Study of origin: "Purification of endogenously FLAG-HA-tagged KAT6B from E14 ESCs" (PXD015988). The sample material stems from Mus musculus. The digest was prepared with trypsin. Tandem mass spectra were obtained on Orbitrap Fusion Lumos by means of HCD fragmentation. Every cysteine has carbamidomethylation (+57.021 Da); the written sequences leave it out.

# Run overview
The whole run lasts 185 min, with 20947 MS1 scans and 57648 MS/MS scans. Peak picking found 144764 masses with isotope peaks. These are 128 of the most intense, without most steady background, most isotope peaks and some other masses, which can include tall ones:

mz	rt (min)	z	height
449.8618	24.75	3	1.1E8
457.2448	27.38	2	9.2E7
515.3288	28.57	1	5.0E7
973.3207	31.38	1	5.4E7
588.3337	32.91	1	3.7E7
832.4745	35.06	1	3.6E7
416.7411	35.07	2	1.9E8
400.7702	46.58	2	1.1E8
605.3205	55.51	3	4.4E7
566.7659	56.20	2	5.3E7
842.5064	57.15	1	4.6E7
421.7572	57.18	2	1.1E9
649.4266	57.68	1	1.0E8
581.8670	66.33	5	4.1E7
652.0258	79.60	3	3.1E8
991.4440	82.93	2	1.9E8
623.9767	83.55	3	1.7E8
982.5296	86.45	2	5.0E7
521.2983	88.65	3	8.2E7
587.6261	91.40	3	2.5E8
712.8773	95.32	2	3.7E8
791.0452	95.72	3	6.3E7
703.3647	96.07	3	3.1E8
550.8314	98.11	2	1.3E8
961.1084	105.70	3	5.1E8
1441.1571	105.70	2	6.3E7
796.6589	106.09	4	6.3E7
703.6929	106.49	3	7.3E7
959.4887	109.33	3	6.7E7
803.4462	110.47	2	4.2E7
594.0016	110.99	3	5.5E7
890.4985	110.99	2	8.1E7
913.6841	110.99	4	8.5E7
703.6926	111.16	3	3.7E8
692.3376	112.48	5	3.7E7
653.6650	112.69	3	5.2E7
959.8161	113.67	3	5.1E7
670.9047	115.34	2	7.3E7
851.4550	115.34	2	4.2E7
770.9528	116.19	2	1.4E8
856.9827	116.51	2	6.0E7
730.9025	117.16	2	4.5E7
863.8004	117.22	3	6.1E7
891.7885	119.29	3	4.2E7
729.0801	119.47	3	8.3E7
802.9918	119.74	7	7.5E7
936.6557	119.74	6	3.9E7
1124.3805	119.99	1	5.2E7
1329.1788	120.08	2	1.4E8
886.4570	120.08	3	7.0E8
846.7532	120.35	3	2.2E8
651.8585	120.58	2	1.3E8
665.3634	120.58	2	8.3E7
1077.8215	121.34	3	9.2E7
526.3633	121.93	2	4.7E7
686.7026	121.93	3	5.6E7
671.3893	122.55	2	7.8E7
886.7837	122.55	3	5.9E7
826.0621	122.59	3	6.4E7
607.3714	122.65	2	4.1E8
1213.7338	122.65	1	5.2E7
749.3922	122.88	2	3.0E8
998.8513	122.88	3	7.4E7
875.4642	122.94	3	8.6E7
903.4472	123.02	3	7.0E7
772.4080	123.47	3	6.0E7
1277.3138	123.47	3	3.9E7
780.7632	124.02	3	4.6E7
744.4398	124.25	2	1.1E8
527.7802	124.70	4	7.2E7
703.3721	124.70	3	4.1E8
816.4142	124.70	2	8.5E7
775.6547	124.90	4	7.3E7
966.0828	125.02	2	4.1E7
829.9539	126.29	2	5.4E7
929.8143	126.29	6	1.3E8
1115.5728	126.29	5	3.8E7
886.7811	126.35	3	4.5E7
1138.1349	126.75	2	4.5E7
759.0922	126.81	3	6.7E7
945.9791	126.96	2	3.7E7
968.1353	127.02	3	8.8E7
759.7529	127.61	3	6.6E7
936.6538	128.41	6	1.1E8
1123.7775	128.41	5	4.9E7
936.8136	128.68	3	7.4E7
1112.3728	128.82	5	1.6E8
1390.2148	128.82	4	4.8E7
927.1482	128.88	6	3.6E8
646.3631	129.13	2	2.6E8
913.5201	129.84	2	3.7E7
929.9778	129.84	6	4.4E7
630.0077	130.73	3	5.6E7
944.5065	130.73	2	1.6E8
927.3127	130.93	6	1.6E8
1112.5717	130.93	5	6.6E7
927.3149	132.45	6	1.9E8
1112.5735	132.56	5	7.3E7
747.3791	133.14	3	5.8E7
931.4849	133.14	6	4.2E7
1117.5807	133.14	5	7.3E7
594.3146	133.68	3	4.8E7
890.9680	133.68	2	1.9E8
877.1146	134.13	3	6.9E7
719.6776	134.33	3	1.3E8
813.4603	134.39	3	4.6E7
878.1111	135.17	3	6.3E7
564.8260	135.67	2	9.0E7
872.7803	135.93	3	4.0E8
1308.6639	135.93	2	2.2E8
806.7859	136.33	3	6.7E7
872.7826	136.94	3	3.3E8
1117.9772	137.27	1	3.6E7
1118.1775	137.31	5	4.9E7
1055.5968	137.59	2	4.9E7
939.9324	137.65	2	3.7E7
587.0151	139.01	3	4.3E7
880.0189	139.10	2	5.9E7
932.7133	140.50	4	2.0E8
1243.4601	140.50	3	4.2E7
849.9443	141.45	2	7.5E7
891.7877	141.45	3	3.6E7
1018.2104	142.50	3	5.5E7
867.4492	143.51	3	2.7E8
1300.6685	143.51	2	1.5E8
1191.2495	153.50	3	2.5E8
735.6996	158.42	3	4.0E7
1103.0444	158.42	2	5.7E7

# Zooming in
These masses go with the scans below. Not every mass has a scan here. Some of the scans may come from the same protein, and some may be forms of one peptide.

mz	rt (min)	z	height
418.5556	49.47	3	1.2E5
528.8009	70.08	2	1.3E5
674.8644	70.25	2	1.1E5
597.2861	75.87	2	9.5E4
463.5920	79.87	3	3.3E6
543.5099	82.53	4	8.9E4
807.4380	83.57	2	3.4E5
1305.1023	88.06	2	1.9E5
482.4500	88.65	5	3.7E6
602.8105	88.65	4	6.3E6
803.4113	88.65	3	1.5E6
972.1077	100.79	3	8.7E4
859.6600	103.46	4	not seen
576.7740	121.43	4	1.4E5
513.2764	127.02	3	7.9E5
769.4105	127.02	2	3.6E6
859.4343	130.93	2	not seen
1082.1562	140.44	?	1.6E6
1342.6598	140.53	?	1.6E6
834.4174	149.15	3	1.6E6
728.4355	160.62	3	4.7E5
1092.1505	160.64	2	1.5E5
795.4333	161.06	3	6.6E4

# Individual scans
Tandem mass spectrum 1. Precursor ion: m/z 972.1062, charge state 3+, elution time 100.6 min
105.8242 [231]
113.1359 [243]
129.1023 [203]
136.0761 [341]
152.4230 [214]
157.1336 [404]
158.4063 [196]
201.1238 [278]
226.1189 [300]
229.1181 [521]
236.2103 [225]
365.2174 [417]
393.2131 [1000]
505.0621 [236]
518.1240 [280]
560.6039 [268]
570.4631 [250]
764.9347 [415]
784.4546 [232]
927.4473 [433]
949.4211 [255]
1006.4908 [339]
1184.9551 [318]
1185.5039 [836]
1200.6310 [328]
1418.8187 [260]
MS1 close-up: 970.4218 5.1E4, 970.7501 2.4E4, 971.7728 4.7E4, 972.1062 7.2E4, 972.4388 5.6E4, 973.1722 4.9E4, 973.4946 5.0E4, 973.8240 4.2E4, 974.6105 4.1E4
Peaks accounted for: no assignments
Top hit: unassigned

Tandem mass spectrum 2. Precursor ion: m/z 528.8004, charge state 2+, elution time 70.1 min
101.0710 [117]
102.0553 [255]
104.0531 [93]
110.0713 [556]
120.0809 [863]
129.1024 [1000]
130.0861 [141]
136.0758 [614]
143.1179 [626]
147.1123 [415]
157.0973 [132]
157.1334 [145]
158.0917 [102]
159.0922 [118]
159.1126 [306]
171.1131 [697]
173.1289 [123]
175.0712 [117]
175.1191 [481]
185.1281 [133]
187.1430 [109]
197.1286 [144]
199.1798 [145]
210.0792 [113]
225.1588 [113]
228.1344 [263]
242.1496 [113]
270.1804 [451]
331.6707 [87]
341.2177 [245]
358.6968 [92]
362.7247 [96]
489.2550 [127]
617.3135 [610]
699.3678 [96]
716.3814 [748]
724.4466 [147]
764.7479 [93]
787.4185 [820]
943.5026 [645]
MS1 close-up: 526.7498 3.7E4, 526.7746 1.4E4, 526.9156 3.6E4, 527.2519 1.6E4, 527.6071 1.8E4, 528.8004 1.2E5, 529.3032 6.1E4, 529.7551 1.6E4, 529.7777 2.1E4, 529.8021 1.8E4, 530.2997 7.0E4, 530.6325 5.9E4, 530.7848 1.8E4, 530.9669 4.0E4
Peaks accounted for:
y1: 175.1191
y3: 489.2550
y4: 617.3135
y5: 716.3814
y5 2+: 358.6968
y6: 787.4185
y8: 943.5026
b2: 171.1131
b3: 270.1804
b4: 341.2177
y1-NH3: 158.0917
a2: 143.1179
int(GV-CO): 129.1024
int(GV): 157.0973
int(VQ): 228.1344
imm. Q: 101.0710
imm. W: 159.0922
Top hit: IGVAVQQWR
Posterior probability: 0.99
Alternatives: none in contention

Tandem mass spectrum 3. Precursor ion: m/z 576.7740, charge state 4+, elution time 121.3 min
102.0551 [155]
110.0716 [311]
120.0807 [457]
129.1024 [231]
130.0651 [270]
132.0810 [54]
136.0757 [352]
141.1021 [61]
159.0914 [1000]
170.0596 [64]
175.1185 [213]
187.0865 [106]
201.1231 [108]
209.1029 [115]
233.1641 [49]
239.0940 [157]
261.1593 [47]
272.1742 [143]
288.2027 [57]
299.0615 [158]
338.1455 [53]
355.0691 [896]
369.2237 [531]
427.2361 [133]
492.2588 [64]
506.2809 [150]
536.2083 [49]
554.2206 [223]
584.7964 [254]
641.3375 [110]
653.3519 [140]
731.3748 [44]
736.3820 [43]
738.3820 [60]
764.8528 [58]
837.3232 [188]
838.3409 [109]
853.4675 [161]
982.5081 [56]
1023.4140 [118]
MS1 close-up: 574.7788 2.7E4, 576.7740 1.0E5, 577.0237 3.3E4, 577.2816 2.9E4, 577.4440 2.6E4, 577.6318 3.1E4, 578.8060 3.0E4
Peaks accounted for:
y1: 175.1185
y2: 272.1742
y3: 369.2237
y4: 506.2809
y5: 653.3519
y7: 853.4675
y7 2+: 427.2361
y8: 982.5081
y9 2+: 584.7964
y10 2+: 641.3375
b2: 209.1029
b3: 338.1455
b5: 554.2206
b9: 1023.4140
b5-H2O: 536.2083
int(SL): 201.1231
int(LF-CO): 233.1641
int(LF): 261.1593
imm. E: 102.0551
imm. H: 110.0716
imm. F: 120.0807
imm. W: 159.0914
Top hit: AHEDTPGEWIWESLFHPPR
Posterior probability: 0.99
Alternatives: none in contention

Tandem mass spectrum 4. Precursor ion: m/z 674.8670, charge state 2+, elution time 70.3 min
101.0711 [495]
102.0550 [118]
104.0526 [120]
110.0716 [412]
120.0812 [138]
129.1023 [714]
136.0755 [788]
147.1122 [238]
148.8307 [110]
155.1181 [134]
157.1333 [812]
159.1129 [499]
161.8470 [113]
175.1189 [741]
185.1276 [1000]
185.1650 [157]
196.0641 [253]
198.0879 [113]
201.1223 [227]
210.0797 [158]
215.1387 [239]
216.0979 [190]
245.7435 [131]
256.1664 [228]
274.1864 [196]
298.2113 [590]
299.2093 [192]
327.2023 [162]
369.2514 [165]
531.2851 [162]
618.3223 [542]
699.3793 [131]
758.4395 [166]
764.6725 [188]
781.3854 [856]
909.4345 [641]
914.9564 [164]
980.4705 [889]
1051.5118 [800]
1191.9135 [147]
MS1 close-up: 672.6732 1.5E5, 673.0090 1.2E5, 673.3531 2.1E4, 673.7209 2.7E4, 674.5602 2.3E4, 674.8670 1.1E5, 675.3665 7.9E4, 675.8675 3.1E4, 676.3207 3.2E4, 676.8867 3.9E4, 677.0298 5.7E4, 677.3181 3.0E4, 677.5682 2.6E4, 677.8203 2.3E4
Peaks accounted for:
y1: 175.1189
y2: 274.1864
y5: 531.2851
y6: 618.3223
y7: 781.3854
y8: 909.4345
y9: 980.4705
y10: 1051.5118
b2: 185.1276
b3: 298.2113
b4: 369.2514
a2: 157.1333
int(SGA-H2O): 198.0879
int(SGA): 216.0979
int(IAA): 256.1664
imm. Q: 101.0711
imm. Y: 136.0755
Top hit: ALIAAQYSGAQ[Deamidated]VR
Posterior probability: 0.95
Alternatives: none in contention

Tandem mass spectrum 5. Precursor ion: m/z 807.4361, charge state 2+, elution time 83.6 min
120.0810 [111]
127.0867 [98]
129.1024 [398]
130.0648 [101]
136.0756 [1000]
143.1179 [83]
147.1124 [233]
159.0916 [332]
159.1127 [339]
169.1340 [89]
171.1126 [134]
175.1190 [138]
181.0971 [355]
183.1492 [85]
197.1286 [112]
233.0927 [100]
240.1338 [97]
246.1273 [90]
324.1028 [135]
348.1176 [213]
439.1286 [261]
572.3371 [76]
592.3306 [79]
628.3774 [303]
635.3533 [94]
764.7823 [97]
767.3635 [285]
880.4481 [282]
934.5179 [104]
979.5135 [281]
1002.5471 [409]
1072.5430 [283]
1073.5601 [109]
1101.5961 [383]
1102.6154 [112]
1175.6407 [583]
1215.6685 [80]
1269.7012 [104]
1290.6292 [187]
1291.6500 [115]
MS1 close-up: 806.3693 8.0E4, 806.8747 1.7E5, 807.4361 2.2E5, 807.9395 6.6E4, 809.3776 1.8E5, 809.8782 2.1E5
Peaks accounted for:
y1: 175.1190
y6: 628.3774
y9: 1002.5471
y12: 1269.7012
y12 2+: 635.3533
b2: 171.1126
b3-H2O: 240.1338
a2: 143.1179
Top hit: AVSSPAVCTIPTVVGR
Posterior probability: 0.90
Alternatives: none in contention
Apparently also in the isolation window: YCDPVVLTYQAER, 2+, precursor 807.38. Ions: b2 324.1028, b3 439.1286, y6 767.3635, y7 880.4481, y10 1175.6407

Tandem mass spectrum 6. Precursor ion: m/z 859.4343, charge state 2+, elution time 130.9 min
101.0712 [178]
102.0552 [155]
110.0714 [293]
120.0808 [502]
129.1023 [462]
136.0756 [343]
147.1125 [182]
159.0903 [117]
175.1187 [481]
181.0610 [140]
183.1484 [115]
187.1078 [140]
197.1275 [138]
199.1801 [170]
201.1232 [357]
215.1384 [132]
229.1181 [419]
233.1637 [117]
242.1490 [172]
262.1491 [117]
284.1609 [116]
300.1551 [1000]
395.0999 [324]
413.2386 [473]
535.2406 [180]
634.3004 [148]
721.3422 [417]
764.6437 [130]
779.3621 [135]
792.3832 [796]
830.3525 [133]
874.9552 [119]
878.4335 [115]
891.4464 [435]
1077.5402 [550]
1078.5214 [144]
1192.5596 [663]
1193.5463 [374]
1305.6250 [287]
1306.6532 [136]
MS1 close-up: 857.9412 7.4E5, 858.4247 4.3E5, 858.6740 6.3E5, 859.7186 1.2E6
Peaks accounted for:
y1: 175.1187
y5: 535.2406
y7: 721.3422
y8: 792.3832
y9: 891.4464
y10: 1077.5402
y11: 1192.5596
y12: 1305.6250
b2: 229.1181
b3: 300.1551
b4: 413.2386
a2: 201.1232
int(SV): 187.1078
imm. E: 102.0552
imm. W: 159.0903
Top hit: IDALLDWVASVGSSER
Posterior probability: 0.90
Alternatives: none in contention

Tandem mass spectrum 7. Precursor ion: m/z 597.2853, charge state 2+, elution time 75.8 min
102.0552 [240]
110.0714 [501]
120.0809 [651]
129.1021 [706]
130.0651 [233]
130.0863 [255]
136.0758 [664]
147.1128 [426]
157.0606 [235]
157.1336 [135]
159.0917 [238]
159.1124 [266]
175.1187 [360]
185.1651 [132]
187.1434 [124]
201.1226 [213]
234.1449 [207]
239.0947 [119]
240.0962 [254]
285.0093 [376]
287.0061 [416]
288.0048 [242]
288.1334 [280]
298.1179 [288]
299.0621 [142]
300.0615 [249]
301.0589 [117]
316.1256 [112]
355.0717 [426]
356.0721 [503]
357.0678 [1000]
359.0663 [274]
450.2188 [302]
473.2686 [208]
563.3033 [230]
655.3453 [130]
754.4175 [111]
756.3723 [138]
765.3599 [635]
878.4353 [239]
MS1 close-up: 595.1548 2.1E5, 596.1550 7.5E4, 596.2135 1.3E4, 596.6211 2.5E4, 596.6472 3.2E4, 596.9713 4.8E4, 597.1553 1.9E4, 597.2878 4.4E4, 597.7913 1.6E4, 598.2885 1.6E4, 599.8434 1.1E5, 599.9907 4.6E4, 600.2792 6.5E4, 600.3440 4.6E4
Peaks accounted for:
y1: 147.1128
y2: 234.1449
y4: 450.2188
y5: 563.3033
y7: 765.3599
y8: 878.4353
b2: 316.1256
y1-H2O: 129.1021
y1-NH3: 130.0863
b2-H2O: 298.1179
a1: 102.0552
a2: 288.1334
imm. W: 159.0917
Top hit: EWISDISESK
Posterior probability: 0.99
Alternatives: none in contention

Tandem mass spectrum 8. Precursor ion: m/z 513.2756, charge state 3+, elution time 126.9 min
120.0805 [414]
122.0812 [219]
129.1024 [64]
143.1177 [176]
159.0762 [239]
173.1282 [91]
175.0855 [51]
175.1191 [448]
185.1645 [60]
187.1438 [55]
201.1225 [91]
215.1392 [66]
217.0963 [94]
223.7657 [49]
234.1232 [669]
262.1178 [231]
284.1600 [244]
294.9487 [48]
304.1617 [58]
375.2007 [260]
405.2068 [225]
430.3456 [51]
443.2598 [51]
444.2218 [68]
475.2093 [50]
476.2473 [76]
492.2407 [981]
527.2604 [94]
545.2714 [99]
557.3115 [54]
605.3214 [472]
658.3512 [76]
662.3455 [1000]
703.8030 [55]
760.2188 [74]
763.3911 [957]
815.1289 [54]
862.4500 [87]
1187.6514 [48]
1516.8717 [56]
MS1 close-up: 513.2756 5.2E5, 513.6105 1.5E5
Peaks accounted for:
y1: 175.1191
y2: 304.1617
y3: 405.2068
y4: 492.2407
y5: 605.3214
y6: 662.3455
y7: 763.3911
y8: 862.4500
b2: 262.1178
b3: 375.2007
b4: 476.2473
y4-NH3: 475.2093
b5-H2O: 545.2714
b6-H2O: 658.3512
a2: 234.1232
int(TG): 159.0762
int(SL-CO): 173.1282
int(LT-CO): 187.1438
int(SL): 201.1225
int(LT): 215.1392
imm. F: 120.0805
Top hit: NFLTSLVTGLSTER
Posterior probability: 0.99
Alternatives: none in contention

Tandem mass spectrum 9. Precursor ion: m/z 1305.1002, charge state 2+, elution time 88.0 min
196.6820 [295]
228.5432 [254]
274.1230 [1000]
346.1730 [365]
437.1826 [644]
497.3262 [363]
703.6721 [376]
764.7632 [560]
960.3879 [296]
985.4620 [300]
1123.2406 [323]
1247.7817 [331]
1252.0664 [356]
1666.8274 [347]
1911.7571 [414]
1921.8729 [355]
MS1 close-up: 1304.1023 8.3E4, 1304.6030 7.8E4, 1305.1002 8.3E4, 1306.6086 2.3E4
Peaks accounted for:
b2: 274.1230
b3: 437.1826
Top hit: CLYELNFTVQSKEQEKDSEM[Oxidation]L at M+2
Posterior probability: 0.40
Alternatives: none in contention

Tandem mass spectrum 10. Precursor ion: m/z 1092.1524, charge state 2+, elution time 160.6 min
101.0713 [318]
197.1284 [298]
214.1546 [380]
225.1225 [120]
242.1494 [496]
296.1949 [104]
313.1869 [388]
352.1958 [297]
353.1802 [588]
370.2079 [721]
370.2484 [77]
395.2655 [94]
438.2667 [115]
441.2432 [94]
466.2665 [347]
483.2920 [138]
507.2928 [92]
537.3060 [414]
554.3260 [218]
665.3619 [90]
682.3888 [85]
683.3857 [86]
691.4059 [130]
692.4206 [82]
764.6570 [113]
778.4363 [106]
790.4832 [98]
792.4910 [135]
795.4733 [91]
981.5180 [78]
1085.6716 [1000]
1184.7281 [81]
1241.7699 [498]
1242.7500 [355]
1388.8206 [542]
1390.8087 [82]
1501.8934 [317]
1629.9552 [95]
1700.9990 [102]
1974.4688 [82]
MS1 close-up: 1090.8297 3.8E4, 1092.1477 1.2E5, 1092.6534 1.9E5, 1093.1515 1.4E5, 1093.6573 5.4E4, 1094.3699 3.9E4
Peaks accounted for:
y4: 507.2928
y6: 691.4059
y7: 790.4832
y10: 1085.6716
y11: 1184.7281
y12: 1241.7699
y13: 1388.8206
y14: 1501.8934
y15: 1629.9552
y16: 1700.9990
b2: 242.1494
b3: 370.2079
b4: 483.2920
b5: 554.3260
b6: 682.3888
b7: 795.4733
b2-NH3: 225.1225
b3-H2O: 352.1958
b3-NH3: 353.1802
b4-NH3: 466.2665
b5-NH3: 537.3060
b6-NH3: 665.3619
b7-NH3: 778.4363
a1: 101.0713
a2: 214.1546
int(VP): 197.1284
int(VPV): 296.1949
int(QIA): 313.1869
int(VPVV): 395.2655
int(QIAQ): 441.2432
Top hit: QIQIAQLFGVPVVVALNVFK
Posterior probability: 0.99
Alternatives: none in contention

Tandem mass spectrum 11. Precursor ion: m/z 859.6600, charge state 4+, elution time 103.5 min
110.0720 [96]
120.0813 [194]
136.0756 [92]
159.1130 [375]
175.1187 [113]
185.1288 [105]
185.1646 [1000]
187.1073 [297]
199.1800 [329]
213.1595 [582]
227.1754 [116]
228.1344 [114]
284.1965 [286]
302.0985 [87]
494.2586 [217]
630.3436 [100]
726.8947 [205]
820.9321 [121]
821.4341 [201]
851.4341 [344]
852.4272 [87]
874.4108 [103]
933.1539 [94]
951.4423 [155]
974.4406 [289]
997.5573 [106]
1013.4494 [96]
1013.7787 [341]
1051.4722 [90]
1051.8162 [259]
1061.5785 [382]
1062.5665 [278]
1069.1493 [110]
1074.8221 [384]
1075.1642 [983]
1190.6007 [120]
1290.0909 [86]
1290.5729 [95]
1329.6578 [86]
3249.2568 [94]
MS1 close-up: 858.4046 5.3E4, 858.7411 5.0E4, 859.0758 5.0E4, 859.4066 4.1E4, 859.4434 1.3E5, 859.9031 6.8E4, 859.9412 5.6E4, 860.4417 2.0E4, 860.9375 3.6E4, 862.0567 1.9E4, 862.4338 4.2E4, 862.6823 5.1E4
Peaks accounted for:
y1: 175.1187
y11: 1329.6578
y15 2+: 874.4108
y17 2+: 974.4406
y22 2+: 1290.0909
y24 3+: 951.4423
y26 3+: 1013.4494
y28 3+: 1074.8221
b2: 213.1595
b3: 284.1965
a2: 185.1646
imm. H: 110.0720
y26 3+ isotope: 1013.7787
y28 3+ isotope: 1075.1642
Top hit: LVALADCLCDKDLEATTSESHSSEQWSLLR at M+1
Posterior probability: 0.90
Alternatives: none in contention

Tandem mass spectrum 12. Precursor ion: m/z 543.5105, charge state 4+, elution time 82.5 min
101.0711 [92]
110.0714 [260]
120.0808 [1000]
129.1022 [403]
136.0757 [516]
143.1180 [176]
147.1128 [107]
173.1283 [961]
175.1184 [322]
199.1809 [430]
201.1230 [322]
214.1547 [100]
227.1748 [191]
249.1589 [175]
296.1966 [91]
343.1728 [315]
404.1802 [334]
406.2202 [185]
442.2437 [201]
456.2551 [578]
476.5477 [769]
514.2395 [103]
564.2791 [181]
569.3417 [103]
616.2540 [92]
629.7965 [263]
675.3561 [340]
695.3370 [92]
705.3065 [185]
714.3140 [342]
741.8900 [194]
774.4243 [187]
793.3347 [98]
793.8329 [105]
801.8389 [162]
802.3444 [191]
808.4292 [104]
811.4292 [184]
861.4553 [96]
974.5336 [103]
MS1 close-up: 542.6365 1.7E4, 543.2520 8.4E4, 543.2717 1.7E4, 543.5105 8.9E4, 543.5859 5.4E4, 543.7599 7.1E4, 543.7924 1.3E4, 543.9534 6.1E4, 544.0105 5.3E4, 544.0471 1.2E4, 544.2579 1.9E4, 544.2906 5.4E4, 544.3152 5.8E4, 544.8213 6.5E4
Peaks accounted for:
y1: 175.1184
y6 2+: 442.2437
y8 2+: 564.2791
y9 2+: 629.7965
y12 2+: 801.8389
b3: 343.1728
b4: 456.2551
b5: 569.3417
y12-NH3 2+: 793.3347
imm. F: 120.0808
imm. Y: 136.0757
y12-NH3 2+ isotope: 793.8329
y12 2+ isotope: 802.3444
Top hit: RGEIIDNDMEDEFYLRR
Posterior probability: 0.90
Alternatives: none in contention

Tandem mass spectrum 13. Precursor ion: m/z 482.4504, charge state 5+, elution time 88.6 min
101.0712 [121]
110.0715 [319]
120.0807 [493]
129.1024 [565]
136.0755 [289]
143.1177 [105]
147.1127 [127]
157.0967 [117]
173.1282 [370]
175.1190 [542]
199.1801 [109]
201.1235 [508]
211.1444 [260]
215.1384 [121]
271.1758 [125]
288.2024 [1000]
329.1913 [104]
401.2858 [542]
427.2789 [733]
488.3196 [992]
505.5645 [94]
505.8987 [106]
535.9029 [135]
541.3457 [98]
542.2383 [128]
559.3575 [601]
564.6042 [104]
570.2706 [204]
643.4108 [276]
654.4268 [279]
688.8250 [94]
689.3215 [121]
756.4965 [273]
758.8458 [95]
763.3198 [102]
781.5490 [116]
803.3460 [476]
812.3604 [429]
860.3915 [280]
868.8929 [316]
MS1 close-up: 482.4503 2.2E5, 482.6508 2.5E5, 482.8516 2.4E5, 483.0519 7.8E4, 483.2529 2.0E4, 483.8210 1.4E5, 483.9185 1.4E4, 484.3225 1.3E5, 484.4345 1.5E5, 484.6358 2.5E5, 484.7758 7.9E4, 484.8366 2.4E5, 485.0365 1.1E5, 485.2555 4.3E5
Peaks accounted for:
y1: 175.1190
y2: 288.2024
y3: 401.2858
y4: 488.3196
y5: 559.3575
b2: 157.0967
b12 2+: 688.8250
b14 2+: 812.3604
b15 2+: 868.8929
y2-NH3: 271.1758
y5-H2O: 541.3457
y6-H2O: 654.4268
b14-H2O 2+: 803.3460
b15-NH3 2+: 860.3915
a2: 129.1024
int(SI-CO): 173.1282
int(SI): 201.1235
imm. H: 110.0715
b12 2+ isotope: 689.3215
Top hit: VGTTEKEHEEHVCSILASLLR
Posterior probability: 0.90
Alternatives: none in contention

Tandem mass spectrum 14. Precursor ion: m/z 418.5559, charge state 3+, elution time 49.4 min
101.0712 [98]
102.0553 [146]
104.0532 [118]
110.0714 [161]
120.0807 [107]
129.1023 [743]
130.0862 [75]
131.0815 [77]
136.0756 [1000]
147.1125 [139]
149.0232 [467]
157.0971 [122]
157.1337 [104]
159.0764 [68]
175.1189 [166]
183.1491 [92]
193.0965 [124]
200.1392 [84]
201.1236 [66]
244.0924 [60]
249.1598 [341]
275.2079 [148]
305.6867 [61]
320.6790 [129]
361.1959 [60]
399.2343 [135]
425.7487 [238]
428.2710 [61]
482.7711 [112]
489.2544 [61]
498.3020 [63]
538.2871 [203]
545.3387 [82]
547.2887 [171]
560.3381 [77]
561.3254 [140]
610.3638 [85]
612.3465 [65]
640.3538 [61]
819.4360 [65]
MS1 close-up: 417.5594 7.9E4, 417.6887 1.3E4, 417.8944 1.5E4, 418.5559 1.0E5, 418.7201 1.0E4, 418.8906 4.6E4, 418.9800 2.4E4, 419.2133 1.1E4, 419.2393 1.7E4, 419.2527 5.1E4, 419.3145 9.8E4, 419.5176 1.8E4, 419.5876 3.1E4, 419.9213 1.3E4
Peaks accounted for:
y1: 147.1125
y2: 275.2079
y5: 560.3381
y7: 819.4360
y9 2+: 489.2544
y1-H2O: 129.1023
y1-NH3: 130.0862
a2: 249.1598
imm. Q: 101.0712
imm. M: 104.0532
imm. Y: 136.0756
Top hit: YLSAMQVADKK
Posterior probability: 0.99
Alternatives: none in contention

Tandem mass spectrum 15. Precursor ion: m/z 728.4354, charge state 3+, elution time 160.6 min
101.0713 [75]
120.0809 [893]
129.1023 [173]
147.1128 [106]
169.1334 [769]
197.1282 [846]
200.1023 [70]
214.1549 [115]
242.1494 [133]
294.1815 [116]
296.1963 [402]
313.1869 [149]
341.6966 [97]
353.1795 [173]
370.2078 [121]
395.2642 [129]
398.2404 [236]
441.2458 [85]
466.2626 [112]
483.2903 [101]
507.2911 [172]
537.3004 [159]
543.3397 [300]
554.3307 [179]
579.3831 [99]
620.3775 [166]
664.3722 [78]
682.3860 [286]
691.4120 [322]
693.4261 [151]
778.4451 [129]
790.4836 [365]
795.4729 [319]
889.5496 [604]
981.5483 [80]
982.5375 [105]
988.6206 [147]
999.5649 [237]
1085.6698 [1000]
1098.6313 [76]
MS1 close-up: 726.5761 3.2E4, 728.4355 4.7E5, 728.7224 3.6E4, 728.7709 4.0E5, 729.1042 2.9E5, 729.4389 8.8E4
The same neutral mass as scan 10, in a different charge state and at about the same time. The peaks in common include scan 10's b4, b5, b6, b7, y4, y6, y7 and y10.
Peaks accounted for:
y1: 147.1128
y2: 294.1815
y3 2+: 197.1282
y4: 507.2911
y5: 620.3775
y6: 691.4120
y7: 790.4836
y8: 889.5496
y9: 988.6206
y10: 1085.6698
y10 2+: 543.3397
b2: 242.1494
b3: 370.2078
b4: 483.2903
b5: 554.3307
b6: 682.3860
b7: 795.4729
b9: 999.5649
b10: 1098.6313
y1-H2O: 129.1023
b3-NH3: 353.1795
b4-NH3: 466.2626
b5-NH3: 537.3004
b6-H2O: 664.3722
b7-NH3: 778.4451
b9-H2O: 981.5483
b9-NH3: 982.5375
a1: 101.0713
a2: 214.1549
int(AQ): 200.1023
int(VPV): 296.1963
int(QIA): 313.1869
int(VPVV): 395.2642
int(VALN): 398.2404
int(QIAQ): 441.2458
int(PVVVAL): 579.3831
imm. F: 120.0809
Top hit: QIQIAQLFGVPVVVALNVFK
Posterior probability: 0.99
Alternatives: none in contention

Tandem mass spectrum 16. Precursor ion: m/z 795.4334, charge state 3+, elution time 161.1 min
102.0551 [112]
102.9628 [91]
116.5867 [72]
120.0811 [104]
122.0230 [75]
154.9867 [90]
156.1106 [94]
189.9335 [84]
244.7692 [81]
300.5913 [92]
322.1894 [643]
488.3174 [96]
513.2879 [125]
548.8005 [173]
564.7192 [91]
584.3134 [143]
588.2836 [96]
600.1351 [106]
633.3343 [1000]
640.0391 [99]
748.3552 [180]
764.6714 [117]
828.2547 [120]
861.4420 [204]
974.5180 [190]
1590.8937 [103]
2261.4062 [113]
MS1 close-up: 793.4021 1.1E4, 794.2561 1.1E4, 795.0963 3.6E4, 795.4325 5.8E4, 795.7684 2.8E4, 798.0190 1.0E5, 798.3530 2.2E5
Peaks accounted for:
y2: 322.1894
y5: 633.3343
y6: 748.3552
y7: 861.4420
y8: 974.5180
imm. E: 102.0551
imm. F: 120.0811
Top hit: QLGLDTLGNIAAELLLDPVDFR at M+1
Posterior probability: 0.60
Alternatives: none in contention

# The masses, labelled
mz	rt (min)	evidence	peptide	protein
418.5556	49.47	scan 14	YLSAMQVADKK	Ctnnbl1
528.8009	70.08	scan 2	IGVAVQQWR	Ltn1
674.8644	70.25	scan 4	ALIAAQYSGAQ[Deamidated]VR	Eef1g
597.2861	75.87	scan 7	EWISDISESK	Papolg
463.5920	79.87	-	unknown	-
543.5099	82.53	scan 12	RGEIIDNDMEDEFYLRR	Ctnnbl1
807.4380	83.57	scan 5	AVSSPAVCTIPTVVGR	Papolg
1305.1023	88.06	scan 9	CLYELNFTVQSKEQEKDSEM[Oxidation]L at M+2 (only a guess)	Arid2, if the peptide is right
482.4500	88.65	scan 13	VGTTEKEHEEHVCSILASLLR	Ctnnbl1
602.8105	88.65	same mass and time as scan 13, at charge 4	VGTTEKEHEEHVCSILASLLR	Ctnnbl1
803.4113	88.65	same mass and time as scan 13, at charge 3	VGTTEKEHEEHVCSILASLLR	Ctnnbl1
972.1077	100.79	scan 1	unknown	-
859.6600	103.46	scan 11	LVALADCLCDKDLEATTSESHSSEQWSLLR at M+1	Ltn1
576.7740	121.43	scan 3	AHEDTPGEWIWESLFHPPR	Arid2
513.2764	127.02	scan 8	NFLTSLVTGLSTER	Ltn1
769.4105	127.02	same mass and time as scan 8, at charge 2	NFLTSLVTGLSTER	Ltn1
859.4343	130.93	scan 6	IDALLDWVASVGSSER	Macf1
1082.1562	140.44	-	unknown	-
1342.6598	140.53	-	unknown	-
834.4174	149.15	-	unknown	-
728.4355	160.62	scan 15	QIQIAQLFGVPVVVALNVFK	Mthfd1l
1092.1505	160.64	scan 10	QIQIAQLFGVPVVVALNVFK	Mthfd1l
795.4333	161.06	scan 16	QLGLDTLGNIAAELLLDPVDFR at M+1 (uncertain)	Arid2, if the peptide is right

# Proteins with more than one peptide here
- Scans 2, 8 and 11: 3 peptides of E3 ubiquitin-protein ligase listerin (Ltn1, Q6A009). These scans cover residues 384-397, 745-774 and 1670-1678 of its 1767 residues.
- Scans 5 and 7: 2 peptides of Poly(A) polymerase gamma (Papolg, Q6PCL9). These scans cover residues 73-82 and 600-615 of its 739 residues.
- Scans 12, 13 and 14: 3 peptides of Beta-catenin-like protein 1 (Ctnnbl1, Q9CWL8). These scans cover residues 396-416, 448-458 and 469-485 of its 563 residues.